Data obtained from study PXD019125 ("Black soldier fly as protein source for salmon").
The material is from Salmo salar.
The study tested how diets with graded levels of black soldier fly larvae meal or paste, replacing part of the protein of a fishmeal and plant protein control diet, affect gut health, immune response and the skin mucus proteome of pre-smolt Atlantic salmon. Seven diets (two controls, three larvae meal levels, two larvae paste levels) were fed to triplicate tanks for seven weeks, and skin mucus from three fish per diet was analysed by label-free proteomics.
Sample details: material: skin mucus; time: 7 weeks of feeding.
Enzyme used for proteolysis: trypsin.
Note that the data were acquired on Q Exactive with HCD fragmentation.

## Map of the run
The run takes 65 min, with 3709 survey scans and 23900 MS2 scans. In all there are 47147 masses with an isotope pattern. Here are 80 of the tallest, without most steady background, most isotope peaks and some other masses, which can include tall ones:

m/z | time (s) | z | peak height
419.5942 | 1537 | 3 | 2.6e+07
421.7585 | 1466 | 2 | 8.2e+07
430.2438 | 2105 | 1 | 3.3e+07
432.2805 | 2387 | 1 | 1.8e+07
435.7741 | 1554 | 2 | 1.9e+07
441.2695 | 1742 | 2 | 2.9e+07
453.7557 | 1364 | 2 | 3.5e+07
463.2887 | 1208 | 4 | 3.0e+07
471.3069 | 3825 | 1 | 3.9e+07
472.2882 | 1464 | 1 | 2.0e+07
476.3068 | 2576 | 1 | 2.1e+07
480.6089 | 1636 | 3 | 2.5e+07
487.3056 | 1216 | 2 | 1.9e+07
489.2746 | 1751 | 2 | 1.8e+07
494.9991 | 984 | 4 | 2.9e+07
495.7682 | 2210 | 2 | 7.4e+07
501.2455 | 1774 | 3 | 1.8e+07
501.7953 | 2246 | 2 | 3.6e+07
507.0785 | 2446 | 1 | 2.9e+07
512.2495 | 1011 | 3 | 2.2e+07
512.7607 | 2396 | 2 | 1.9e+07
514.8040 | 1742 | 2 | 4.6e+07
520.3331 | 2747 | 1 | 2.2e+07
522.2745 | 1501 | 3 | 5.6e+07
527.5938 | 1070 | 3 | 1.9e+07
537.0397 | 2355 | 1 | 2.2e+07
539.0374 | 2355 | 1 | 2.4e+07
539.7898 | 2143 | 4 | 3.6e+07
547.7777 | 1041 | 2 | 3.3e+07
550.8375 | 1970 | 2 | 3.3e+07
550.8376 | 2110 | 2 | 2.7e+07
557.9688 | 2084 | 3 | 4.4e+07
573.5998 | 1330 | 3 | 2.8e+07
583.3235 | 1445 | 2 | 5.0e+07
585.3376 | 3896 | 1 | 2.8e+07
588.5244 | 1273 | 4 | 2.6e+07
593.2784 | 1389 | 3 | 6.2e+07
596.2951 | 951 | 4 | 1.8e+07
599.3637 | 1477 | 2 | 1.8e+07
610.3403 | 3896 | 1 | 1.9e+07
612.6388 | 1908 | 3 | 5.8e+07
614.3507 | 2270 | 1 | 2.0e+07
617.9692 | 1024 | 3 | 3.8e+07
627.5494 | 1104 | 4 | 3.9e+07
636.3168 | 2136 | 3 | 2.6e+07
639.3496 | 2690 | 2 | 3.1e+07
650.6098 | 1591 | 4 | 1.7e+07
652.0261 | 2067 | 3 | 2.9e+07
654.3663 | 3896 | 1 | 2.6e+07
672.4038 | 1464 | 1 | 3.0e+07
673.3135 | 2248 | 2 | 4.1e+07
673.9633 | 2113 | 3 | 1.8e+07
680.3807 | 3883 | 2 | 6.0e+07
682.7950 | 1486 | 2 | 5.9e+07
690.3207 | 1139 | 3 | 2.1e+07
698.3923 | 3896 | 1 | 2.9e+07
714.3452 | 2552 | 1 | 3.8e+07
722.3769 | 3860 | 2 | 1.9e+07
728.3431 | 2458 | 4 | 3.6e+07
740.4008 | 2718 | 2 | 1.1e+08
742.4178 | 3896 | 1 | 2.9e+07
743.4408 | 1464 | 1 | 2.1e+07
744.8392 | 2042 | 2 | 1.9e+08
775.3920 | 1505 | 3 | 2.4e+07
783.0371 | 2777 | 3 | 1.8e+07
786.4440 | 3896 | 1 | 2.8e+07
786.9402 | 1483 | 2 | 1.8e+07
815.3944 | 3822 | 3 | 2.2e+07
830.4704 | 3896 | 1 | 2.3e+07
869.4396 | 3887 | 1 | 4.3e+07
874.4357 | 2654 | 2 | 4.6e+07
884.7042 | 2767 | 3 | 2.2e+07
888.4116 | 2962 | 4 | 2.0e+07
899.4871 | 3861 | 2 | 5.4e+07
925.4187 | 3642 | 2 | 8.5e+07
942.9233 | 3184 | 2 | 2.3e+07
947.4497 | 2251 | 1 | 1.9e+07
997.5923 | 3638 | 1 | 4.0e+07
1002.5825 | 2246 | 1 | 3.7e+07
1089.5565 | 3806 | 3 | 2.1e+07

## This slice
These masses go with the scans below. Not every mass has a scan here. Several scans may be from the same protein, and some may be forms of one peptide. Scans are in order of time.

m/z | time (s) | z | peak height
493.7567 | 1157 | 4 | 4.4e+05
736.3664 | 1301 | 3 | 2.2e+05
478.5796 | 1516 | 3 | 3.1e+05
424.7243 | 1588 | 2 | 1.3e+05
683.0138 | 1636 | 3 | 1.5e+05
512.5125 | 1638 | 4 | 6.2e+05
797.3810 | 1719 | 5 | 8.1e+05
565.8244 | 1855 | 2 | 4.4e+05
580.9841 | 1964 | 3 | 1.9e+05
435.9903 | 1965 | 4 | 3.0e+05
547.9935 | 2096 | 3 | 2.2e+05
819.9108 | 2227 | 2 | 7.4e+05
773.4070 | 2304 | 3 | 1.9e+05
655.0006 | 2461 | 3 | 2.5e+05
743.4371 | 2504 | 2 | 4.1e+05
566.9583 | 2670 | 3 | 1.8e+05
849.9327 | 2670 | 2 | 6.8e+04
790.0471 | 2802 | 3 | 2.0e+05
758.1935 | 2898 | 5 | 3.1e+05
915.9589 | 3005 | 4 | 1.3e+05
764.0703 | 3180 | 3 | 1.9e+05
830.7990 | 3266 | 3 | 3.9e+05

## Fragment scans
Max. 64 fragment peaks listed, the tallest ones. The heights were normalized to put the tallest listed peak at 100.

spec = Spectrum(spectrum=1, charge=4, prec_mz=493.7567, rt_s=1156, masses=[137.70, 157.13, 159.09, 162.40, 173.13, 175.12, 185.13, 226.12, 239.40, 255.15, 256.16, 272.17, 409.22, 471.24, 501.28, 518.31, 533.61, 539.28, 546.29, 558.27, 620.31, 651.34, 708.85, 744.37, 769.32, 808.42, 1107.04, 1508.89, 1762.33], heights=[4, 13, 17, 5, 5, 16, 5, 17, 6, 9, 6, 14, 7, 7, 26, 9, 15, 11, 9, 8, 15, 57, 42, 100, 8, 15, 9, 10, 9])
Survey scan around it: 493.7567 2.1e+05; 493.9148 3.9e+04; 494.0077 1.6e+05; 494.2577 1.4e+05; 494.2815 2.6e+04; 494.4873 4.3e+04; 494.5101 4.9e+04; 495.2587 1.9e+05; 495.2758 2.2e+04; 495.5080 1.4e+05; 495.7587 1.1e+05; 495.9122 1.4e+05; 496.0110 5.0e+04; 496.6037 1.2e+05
Leading candidate: LAGDKADNWWLRHHPR
Estimated confidence: 0.99
Source protein: Bifunctional purine biosynthesis protein ATIC (LOC106575709, A0ABM3D8R7)
Annotation: 175.12 = y1 +R; 272.17 = y2 +P; 546.29 = y4 +HH; 501.28 = y7 2+ +WLR; 651.34 = y9 2+ +NW; 708.85 = y10 2+ +D; 744.37 = y11 2+ +A; 808.42 = y12 2+ +K; 539.28 = y12 3+; 620.31 = y15 3+ +AGD; 185.13 = b2 +LA; 255.15 = y2-NH3; 157.13 = a2; 159.09 = W immonium

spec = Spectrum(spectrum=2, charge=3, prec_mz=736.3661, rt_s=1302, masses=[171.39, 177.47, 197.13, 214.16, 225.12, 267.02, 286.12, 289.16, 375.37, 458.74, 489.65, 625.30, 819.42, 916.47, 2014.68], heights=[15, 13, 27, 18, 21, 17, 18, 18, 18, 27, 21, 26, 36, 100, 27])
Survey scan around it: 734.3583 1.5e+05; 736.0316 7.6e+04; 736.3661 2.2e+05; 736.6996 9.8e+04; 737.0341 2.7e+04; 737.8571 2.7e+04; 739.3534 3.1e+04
Leading candidate: QLTGQDYKPGMAPPASSTTQK at M+1
Estimated confidence: 0.60
Source protein: Bifunctional glutamate/proline--tRNA ligase (LOC106561878, A0A1S3KSK9), if the peptide is right
Annotation: 819.42 = y8; 916.47 = y9 +P; 458.74 = y9 2+; 225.12 = b2-NH3; 625.30 = b6-H2O; 214.16 = a2; 286.12 = int PGM

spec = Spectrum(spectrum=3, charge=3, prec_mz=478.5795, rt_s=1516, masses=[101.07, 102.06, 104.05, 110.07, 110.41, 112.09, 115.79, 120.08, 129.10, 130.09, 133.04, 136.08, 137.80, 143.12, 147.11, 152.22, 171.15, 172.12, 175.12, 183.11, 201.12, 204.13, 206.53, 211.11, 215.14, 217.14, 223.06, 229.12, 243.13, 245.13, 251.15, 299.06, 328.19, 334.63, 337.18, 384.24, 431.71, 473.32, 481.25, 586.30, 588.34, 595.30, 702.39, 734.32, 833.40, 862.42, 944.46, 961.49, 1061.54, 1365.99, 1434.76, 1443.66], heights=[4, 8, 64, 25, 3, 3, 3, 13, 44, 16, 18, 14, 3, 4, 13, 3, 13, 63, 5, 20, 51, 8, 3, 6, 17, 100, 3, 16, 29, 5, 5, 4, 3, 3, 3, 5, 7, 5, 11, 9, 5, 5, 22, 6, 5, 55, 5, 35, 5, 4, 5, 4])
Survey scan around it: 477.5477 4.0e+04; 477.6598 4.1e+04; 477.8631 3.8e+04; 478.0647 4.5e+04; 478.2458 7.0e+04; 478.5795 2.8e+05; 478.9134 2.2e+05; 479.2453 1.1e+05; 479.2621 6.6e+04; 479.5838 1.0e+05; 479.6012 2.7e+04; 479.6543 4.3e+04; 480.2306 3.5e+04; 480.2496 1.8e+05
Leading candidate: MIEVVC(cam)NDRLGK
Estimated confidence: 0.99
Source protein: Ubiquitin-like protein 5 (UBL5, B5X8T9)
Annotation: 147.11 = y1 +K; 204.13 = y2 +G; 473.32 = y4 +RL; 588.34 = y5 +D; 702.39 = y6 +N; 862.42 = y7 +C(cam); 431.71 = y7 2+; 961.49 = y8 +V; 481.25 = y8 2+; 595.30 = y10 2+ +EV; 245.13 = b2 +MI; 129.10 = y1-H2O; 130.09 = y1-NH3; 944.46 = y8-NH3; 586.30 = y10-H2O 2+; 217.14 = a2; 201.12 = int EV-CO; 211.11 = int EV-H2O; 215.14 = int IE-CO; 229.12 = int EV; 243.13 = int IE; 102.06 = E immonium; 104.05 = M immonium; 112.09 = R-NH3 immonium; 133.04 = C(cam) immonium

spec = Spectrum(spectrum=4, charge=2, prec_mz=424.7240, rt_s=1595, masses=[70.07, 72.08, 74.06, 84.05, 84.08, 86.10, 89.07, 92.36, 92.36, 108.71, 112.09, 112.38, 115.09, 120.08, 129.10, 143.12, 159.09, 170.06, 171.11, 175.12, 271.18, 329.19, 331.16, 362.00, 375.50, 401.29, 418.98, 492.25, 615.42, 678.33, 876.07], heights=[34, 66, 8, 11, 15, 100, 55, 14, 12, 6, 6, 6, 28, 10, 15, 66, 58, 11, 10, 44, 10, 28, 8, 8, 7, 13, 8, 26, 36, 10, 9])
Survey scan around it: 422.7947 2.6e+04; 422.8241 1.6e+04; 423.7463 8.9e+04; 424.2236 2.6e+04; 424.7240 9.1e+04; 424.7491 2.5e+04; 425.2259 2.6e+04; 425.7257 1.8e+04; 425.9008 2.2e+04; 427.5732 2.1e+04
Leading candidate: AVWYGPR
Estimated confidence: 0.95
Source protein: Bifunctional glutamate/proline--tRNA ligase (LOC106561878, A0A1S3KSK9)
Annotation: 175.12 = y1 +R; 329.19 = y3 +GP; 492.25 = y4 +Y; 678.33 = y5 +W; 171.11 = b2 +AV; 331.16 = y5-NH3 2+; 143.12 = a2; 70.07 = P immonium; 72.08 = V immonium; 112.09 = R-NH3 immonium; 159.09 = W immonium

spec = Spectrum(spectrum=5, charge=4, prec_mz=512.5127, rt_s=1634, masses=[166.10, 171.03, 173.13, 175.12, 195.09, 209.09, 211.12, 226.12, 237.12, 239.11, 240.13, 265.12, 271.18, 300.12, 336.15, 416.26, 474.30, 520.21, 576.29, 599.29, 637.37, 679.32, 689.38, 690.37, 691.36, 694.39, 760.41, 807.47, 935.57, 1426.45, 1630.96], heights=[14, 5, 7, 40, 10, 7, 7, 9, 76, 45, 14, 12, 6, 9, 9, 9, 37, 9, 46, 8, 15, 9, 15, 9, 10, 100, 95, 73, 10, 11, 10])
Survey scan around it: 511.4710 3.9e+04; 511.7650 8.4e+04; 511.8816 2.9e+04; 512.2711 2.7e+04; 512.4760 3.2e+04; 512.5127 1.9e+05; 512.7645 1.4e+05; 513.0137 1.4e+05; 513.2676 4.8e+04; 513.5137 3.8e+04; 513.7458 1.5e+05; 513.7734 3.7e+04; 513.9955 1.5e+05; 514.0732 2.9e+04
Leading candidate: HTPSDKADMEKLGYSLVR
Estimated confidence: 0.90
Source protein: Bifunctional purine biosynthesis protein ATIC (LOC106575709, A0ABM3D8R7)
Annotation: 175.12 = y1 +R; 474.30 = y4 +SLV; 637.37 = y5 +Y; 694.39 = y6 +G; 807.47 = y7 +L; 935.57 = y8 +K; 691.36 = y12 2+; 239.11 = b2 +HT; 520.21 = b5-H2O; 211.12 = a2; 300.12 = int PSD

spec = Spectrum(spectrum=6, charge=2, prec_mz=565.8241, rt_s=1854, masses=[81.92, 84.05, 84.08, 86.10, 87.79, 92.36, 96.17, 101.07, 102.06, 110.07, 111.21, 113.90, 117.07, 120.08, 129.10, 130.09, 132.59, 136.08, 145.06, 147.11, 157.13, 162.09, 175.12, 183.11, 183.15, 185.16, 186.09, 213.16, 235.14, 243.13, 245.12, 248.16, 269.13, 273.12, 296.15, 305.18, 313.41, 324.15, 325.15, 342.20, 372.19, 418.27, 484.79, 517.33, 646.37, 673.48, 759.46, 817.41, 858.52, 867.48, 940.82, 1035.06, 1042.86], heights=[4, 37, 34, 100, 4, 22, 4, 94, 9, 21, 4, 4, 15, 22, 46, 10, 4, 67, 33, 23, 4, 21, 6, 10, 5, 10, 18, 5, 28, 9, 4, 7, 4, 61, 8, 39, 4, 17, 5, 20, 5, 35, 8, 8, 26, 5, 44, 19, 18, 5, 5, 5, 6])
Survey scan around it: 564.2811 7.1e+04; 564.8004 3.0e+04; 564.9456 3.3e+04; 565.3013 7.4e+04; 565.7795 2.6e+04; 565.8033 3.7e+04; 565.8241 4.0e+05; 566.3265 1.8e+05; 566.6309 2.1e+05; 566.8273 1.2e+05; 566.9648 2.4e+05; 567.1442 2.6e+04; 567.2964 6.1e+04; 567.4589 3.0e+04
Leading candidate: SGQVLEVIGTK
Estimated confidence: 0.99
Source protein: Vacuolar proton pump subunit B (VATB2, B5X274)
Annotation: 147.11 = y1 +K; 248.16 = y2 +T; 305.18 = y3 +G; 418.27 = y4 +I; 517.33 = y5 +V; 646.37 = y6 +E; 759.46 = y7 +L; 858.52 = y8 +V; 145.06 = b2 +SG; 273.12 = b3 +Q; 372.19 = b4 +V; 129.10 = y1-H2O; 130.09 = y1-NH3; 484.79 = y9-H2O 2+; 117.07 = a2; 245.12 = a3; 185.16 = int VL-CO; 186.09 = int GQ; 213.16 = int VL; 243.13 = int LE; 342.20 = int VLE; 84.05 = E-H2O immonium; 84.08 = K-NH3 immonium; 86.10 = L/I immonium; 101.07 = Q immonium; 102.06 = E immonium

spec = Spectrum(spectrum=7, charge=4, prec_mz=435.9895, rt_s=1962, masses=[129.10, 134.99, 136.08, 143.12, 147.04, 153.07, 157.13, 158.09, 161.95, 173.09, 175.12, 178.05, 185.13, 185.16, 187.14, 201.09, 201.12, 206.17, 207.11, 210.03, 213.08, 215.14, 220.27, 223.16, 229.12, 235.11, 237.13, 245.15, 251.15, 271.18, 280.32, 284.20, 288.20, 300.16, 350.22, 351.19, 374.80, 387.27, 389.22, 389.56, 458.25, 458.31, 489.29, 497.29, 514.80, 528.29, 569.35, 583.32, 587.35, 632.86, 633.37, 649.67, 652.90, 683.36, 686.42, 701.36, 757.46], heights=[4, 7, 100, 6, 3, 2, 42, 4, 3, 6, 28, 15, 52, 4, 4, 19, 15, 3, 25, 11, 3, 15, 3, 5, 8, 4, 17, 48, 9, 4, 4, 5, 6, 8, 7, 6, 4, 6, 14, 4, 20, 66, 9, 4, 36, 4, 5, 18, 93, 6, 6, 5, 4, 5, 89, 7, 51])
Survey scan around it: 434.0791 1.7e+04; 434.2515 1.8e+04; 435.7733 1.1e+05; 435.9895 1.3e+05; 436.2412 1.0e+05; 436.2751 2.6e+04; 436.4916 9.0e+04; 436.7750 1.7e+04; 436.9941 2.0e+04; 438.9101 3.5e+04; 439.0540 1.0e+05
Leading candidate: YAEIVHLTLPDGTRR
Estimated confidence: 0.99
Source protein: Vacuolar proton pump subunit B (VATB2, B5X274)
Annotation: 175.12 = y1 +R; 489.29 = y4 +GTR; 245.15 = y4 2+; 701.36 = y6 +PD; 351.19 = y6 2+; 458.25 = y8 2+ +TL; 514.80 = y9 2+ +L; 583.32 = y10 2+ +H; 389.22 = y10 3+; 632.86 = y11 2+ +V; 235.11 = b2 +YA; 158.09 = y1-NH3; 683.36 = y6-H2O; 207.11 = a2; 350.22 = int IVH; 136.08 = Y immonium

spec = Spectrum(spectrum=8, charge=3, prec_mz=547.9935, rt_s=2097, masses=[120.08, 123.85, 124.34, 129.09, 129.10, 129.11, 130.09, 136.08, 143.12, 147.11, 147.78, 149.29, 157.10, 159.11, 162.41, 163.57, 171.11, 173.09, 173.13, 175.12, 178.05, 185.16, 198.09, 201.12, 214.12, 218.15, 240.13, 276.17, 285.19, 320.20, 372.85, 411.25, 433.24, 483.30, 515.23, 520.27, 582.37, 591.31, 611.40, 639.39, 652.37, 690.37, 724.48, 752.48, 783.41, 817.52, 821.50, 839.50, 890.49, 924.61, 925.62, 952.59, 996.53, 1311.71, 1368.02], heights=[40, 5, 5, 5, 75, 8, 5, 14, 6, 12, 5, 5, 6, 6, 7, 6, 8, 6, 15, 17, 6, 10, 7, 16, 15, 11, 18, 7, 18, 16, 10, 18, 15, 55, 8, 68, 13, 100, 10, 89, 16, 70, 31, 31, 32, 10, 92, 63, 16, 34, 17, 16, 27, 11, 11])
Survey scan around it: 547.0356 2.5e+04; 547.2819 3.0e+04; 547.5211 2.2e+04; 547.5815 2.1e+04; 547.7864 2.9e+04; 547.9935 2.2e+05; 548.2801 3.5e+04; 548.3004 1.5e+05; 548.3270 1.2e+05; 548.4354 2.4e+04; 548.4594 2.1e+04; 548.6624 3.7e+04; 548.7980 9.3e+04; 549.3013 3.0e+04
Leading candidate: RLVNVGLSLVASGGTAK
Estimated confidence: 0.99
Source protein: Bifunctional purine biosynthesis protein ATIC (LOC106575709, A0ABM3D8R7)
Annotation: 147.11 = y1 +K; 218.15 = y2 +A; 433.24 = y5 +GGT; 520.27 = y6 +S; 591.31 = y7 +A; 690.37 = y8 +V; 890.49 = y10 +SL; 483.30 = b4; 582.37 = b5 +V; 639.39 = b6 +G; 320.20 = b6 2+; 752.48 = b7 +L; 839.50 = b8 +S; 952.59 = b9 +L; 129.10 = y1-H2O; 130.09 = y1-NH3; 201.12 = y2-NH3; 821.50 = b8-H2O; 411.25 = b8-H2O 2+; 724.48 = a7; 924.61 = a9; 143.12 = int GL-CO; 157.10 = int VG; 171.11 = int GL; 173.09 = int TA; 214.12 = int VN

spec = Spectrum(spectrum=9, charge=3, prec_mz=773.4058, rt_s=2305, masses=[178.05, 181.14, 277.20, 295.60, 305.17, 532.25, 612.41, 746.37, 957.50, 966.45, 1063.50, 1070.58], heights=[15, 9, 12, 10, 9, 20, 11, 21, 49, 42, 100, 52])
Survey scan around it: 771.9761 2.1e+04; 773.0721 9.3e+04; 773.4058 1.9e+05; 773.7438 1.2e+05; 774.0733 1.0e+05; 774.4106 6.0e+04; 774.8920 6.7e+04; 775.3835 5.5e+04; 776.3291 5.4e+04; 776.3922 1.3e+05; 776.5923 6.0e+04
Leading candidate: IISREVSDGIIAPGYEEEALR at M+1
Estimated confidence: 0.90
Source protein: Bifunctional purine biosynthesis protein ATIC (LOC106575709, A0ABM3D8R7)
Annotation: 746.37 = y6; 966.45 = y8 +GY; 1063.50 = y9 +P; 532.25 = y9 2+; 957.50 = b9; 1070.58 = b10 +I

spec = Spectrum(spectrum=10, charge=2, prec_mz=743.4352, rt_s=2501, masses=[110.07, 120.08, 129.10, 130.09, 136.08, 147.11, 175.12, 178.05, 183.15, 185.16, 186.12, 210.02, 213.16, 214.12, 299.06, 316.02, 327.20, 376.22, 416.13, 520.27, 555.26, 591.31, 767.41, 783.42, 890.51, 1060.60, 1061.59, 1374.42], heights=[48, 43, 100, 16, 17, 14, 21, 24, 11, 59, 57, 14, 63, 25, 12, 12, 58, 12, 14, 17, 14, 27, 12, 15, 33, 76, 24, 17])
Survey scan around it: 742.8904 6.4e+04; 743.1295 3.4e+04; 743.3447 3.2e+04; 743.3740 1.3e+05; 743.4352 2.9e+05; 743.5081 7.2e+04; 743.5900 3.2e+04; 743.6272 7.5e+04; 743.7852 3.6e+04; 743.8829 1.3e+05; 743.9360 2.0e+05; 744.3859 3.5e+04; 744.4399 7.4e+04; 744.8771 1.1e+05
Relative to scan 8, the neutral mass is about 156.10 Da lighter. Shared peaks include that scan's y1, y6 and y7. Shifted by that mass: that scan's b4 to 327.20 (b3 here).
Leading candidate: LVNVGLSLVASGGTAK
Estimated confidence: 0.99
Source protein: Bifunctional purine biosynthesis protein ATIC (LOC106575709, A0ABM3D8R7)
Annotation: 147.11 = y1 +K; 376.22 = y4 +GTA; 520.27 = y6 +SG; 591.31 = y7 +A; 890.51 = y10 +SLV; 1060.60 = y12 +GL; 213.16 = b2 +LV; 327.20 = b3 +N; 129.10 = y1-H2O; 130.09 = y1-NH3; 185.16 = a2; 186.12 = int VN-CO; 214.12 = int VN

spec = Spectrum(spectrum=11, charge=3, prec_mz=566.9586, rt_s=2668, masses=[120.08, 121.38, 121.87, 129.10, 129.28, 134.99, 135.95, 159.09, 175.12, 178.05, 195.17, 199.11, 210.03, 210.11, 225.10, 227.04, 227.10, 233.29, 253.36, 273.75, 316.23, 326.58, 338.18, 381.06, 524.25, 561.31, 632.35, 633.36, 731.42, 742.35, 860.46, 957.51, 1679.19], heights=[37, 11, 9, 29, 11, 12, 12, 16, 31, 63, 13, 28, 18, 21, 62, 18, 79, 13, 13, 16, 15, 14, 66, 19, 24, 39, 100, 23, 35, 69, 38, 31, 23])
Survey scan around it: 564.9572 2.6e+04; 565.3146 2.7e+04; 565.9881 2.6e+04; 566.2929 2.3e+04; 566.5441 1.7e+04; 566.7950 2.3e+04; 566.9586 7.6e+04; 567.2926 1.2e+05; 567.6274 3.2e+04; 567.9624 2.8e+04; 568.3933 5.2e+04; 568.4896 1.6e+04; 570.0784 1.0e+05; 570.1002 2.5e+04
Leading candidate: SHIADFAPEVAWVTR
Estimated confidence: 0.99
Source protein: Bifunctional glutamate/proline--tRNA ligase (LOC106561878, A0A1S3KSK9)
Annotation: 175.12 = y1 +R; 561.31 = y4 +WVT; 632.35 = y5 +A; 731.42 = y6 +V; 860.46 = y7 +E; 957.51 = y8 +P; 225.10 = b2 +SH; 338.18 = b3 +I; 742.35 = b7; 199.11 = int PE-CO; 227.10 = int PE; 120.08 = F immonium; 159.09 = W immonium

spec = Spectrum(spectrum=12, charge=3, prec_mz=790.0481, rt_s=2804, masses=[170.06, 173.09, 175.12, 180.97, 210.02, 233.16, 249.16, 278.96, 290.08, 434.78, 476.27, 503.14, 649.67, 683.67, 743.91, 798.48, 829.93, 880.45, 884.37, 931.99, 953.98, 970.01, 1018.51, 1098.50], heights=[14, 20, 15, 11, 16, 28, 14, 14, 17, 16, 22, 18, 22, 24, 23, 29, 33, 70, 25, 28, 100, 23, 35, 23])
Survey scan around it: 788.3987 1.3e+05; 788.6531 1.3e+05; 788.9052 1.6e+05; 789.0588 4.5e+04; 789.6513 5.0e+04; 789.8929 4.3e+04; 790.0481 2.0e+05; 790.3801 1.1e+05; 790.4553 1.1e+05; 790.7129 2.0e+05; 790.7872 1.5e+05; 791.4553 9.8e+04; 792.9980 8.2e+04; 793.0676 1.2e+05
Leading candidate: TAC(cam)EFTGDILRTPVSEDMLGR
Estimated confidence: 0.90
Source protein: Vacuolar proton pump subunit B (VATB2, B5X274)
Annotation: 175.12 = y1 +R; 476.27 = y4 +MLG; 743.91 = y13 2+; 829.93 = y15 2+ +GD; 880.45 = y16 2+ +T; 953.98 = y17 2+ +F; 1018.51 = y18 2+ +E; 173.09 = b2 +TA; 290.08 = int C(cam)E

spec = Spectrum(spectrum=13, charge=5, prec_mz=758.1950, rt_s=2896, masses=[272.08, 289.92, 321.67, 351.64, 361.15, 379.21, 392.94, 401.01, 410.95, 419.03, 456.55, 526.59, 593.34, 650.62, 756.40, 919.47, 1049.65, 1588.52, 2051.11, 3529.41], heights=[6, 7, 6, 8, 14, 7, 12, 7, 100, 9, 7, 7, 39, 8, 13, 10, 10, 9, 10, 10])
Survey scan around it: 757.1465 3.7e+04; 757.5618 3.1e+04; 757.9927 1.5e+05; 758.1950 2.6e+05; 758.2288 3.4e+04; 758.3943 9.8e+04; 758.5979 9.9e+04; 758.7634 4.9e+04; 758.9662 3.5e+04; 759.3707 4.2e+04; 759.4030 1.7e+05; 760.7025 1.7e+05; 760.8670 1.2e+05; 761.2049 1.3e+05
Leading candidate: SLC(cam)IPFKPLKPLQPGQMC(cam)VSGKEAAQYYTLFGR at M+2
Estimated confidence: 0.60
Source protein: Bifunctional glutamate/proline--tRNA ligase (LOC106561878, A0A1S3KSK9), if the peptide is right
Annotation: 379.21 = y3 +FGR; 593.34 = y5 +TL; 756.40 = y6 +Y; 919.47 = y7 +Y; 361.15 = b3 +SLC(cam)

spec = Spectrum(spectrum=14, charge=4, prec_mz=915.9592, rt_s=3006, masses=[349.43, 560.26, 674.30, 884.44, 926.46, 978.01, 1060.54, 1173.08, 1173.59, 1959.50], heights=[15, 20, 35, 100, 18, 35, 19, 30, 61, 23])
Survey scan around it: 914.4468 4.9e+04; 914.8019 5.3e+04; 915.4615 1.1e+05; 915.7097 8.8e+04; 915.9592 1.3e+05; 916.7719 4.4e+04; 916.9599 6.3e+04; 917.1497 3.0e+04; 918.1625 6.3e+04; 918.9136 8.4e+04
Leading candidate: VFN(deam)GSGKPIDRGPTVLAEDYLDIMGQPINPQC(cam)R at M+2
Estimated confidence: 0.50
Could also be: VFNGSGKPIDRGPTVLAEDYLDIMGQPINPQC(cam)R at M+3, probability 0.10
Either deamidation, or the instrument picked a heavier isotope.
Source protein: Vacuolar proton pump subunit B (VATB2, B5X274), if the peptide is right
Annotation, assuming the first: 560.26 = y4; 674.30 = y5 +N; 884.44 = y7 +PI; 978.01 = b19 2+; 1173.59 = b22 2+ +YLD

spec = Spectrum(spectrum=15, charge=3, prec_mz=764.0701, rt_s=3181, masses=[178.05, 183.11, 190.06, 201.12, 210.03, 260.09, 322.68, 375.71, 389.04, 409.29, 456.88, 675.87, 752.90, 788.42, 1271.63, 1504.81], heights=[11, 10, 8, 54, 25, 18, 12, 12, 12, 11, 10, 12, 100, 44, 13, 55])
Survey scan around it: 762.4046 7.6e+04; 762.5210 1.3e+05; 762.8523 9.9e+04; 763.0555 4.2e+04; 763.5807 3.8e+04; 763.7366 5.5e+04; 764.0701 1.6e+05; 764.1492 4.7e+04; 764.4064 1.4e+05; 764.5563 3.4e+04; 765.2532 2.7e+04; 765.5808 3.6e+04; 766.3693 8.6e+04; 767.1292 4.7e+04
Leading candidate: EVSDGIIAPGYEEEALRILSK at M+1
Estimated confidence: 0.60
Source protein: Bifunctional purine biosynthesis protein ATIC (LOC106575709, A0ABM3D8R7), if the peptide is right
Annotation: 675.87 = y11 2+; 1504.81 = y13 +PG; 752.90 = y13 2+; 788.42 = y14 2+ +A; 201.12 = a2; 260.09 = int SDG

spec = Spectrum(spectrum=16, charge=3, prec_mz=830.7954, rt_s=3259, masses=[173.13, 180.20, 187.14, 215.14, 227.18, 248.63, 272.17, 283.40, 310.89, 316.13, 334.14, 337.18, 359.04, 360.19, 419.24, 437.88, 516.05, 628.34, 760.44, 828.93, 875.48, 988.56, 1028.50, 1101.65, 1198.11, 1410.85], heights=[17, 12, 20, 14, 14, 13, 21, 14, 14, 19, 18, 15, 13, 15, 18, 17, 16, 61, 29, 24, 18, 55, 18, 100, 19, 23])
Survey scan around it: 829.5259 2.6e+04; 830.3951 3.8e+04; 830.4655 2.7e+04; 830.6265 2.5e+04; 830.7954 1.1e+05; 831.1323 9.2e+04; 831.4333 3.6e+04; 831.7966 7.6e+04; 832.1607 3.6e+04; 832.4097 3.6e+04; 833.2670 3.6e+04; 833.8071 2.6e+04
Leading candidate: LTYSTVSGVNGPLVILDNVKFPR at M+1
Estimated confidence: 0.75
Could also be: LTYSTVSGVN(deam)GPLVILDNVKFPR, probability 0.15
Either deamidation, or the instrument picked a heavier isotope.
Source protein: Vacuolar proton pump subunit B (VATB2, B5X274)
Annotation, assuming the first: 272.17 = y2 +PR; 419.24 = y3 +F; 760.44 = y6 +NVK; 875.48 = y7 +D; 988.56 = y8 +L; 1101.65 = y9 +I; 1410.85 = y12 +PLV; 215.14 = b2 +LT; 360.19 = b3-H2O; 187.14 = a2; 227.18 = int IL

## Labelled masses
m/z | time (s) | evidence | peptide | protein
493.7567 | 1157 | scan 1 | LAGDKADNWWLRHHPR | Bifunctional purine biosynthesis protein ATIC (A0ABM3D8R7)
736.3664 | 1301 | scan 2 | QLTGQDYKPGMAPPASSTTQK at M+1 (uncertain) | Bifunctional glutamate/proline--tRNA ligase (A0A1S3KSK9), if the peptide is right
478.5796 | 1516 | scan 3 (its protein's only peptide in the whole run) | MIEVVC(cam)NDRLGK | UBL5 (rests on one peptide)
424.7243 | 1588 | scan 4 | AVWYGPR | Bifunctional glutamate/proline--tRNA ligase (A0A1S3KSK9)
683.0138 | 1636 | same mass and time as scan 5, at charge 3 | HTPSDKADMEKLGYSLVR | Bifunctional purine biosynthesis protein ATIC (A0ABM3D8R7)
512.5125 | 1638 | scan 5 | HTPSDKADMEKLGYSLVR | Bifunctional purine biosynthesis protein ATIC (A0ABM3D8R7)
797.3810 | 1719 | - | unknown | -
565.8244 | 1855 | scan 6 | SGQVLEVIGTK | VATB2
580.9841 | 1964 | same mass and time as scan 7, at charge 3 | YAEIVHLTLPDGTRR | VATB2
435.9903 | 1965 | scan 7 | YAEIVHLTLPDGTRR | VATB2
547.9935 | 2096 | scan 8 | RLVNVGLSLVASGGTAK | Bifunctional purine biosynthesis protein ATIC (A0ABM3D8R7)
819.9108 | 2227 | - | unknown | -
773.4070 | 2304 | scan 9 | IISREVSDGIIAPGYEEEALR at M+1 | Bifunctional purine biosynthesis protein ATIC (A0ABM3D8R7)
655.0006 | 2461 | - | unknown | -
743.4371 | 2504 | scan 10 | LVNVGLSLVASGGTAK | Bifunctional purine biosynthesis protein ATIC (A0ABM3D8R7)
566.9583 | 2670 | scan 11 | SHIADFAPEVAWVTR | Bifunctional glutamate/proline--tRNA ligase (A0A1S3KSK9)
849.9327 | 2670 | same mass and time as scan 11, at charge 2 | SHIADFAPEVAWVTR | Bifunctional glutamate/proline--tRNA ligase (A0A1S3KSK9)
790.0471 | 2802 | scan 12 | TAC(cam)EFTGDILRTPVSEDMLGR | VATB2
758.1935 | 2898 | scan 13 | SLC(cam)IPFKPLKPLQPGQMC(cam)VSGKEAAQYYTLFGR at M+2 (uncertain) | Bifunctional glutamate/proline--tRNA ligase (A0A1S3KSK9), if the peptide is right
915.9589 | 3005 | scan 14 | VFN(deam)GSGKPIDRGPTVLAEDYLDIMGQPINPQC(cam)R at M+2 (uncertain) | VATB2, if the peptide is right
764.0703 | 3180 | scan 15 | EVSDGIIAPGYEEEALRILSK at M+1 (uncertain) | Bifunctional purine biosynthesis protein ATIC (A0ABM3D8R7), if the peptide is right
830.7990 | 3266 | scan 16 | LTYSTVSGVNGPLVILDNVKFPR at M+1 (uncertain) | VATB2

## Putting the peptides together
- Scans 1, 5, 8, 9 and 10: 5 peptides of Bifunctional purine biosynthesis protein ATIC (LOC106575709, A0ABM3D8R7). These scans cover residues 40-56, 97-114, 349-369 and 473-488 of its 608 residues. Scan 15 may belong here too.
- Scans 4 and 11: 2 peptides of Bifunctional glutamate/proline--tRNA ligase (LOC106561878, A0A1S3KSK9). These scans cover residues 549-555 and 1241-1255 of its 1661 residues. Scans 2 and 13 may belong here too.
- Scans 6, 7, 12 and 16: 4 peptides of Vacuolar proton pump subunit B (VATB2, B5X274). These scans cover residues 35-83 and 100-120 of its 502 residues. Scan 14 may belong here too.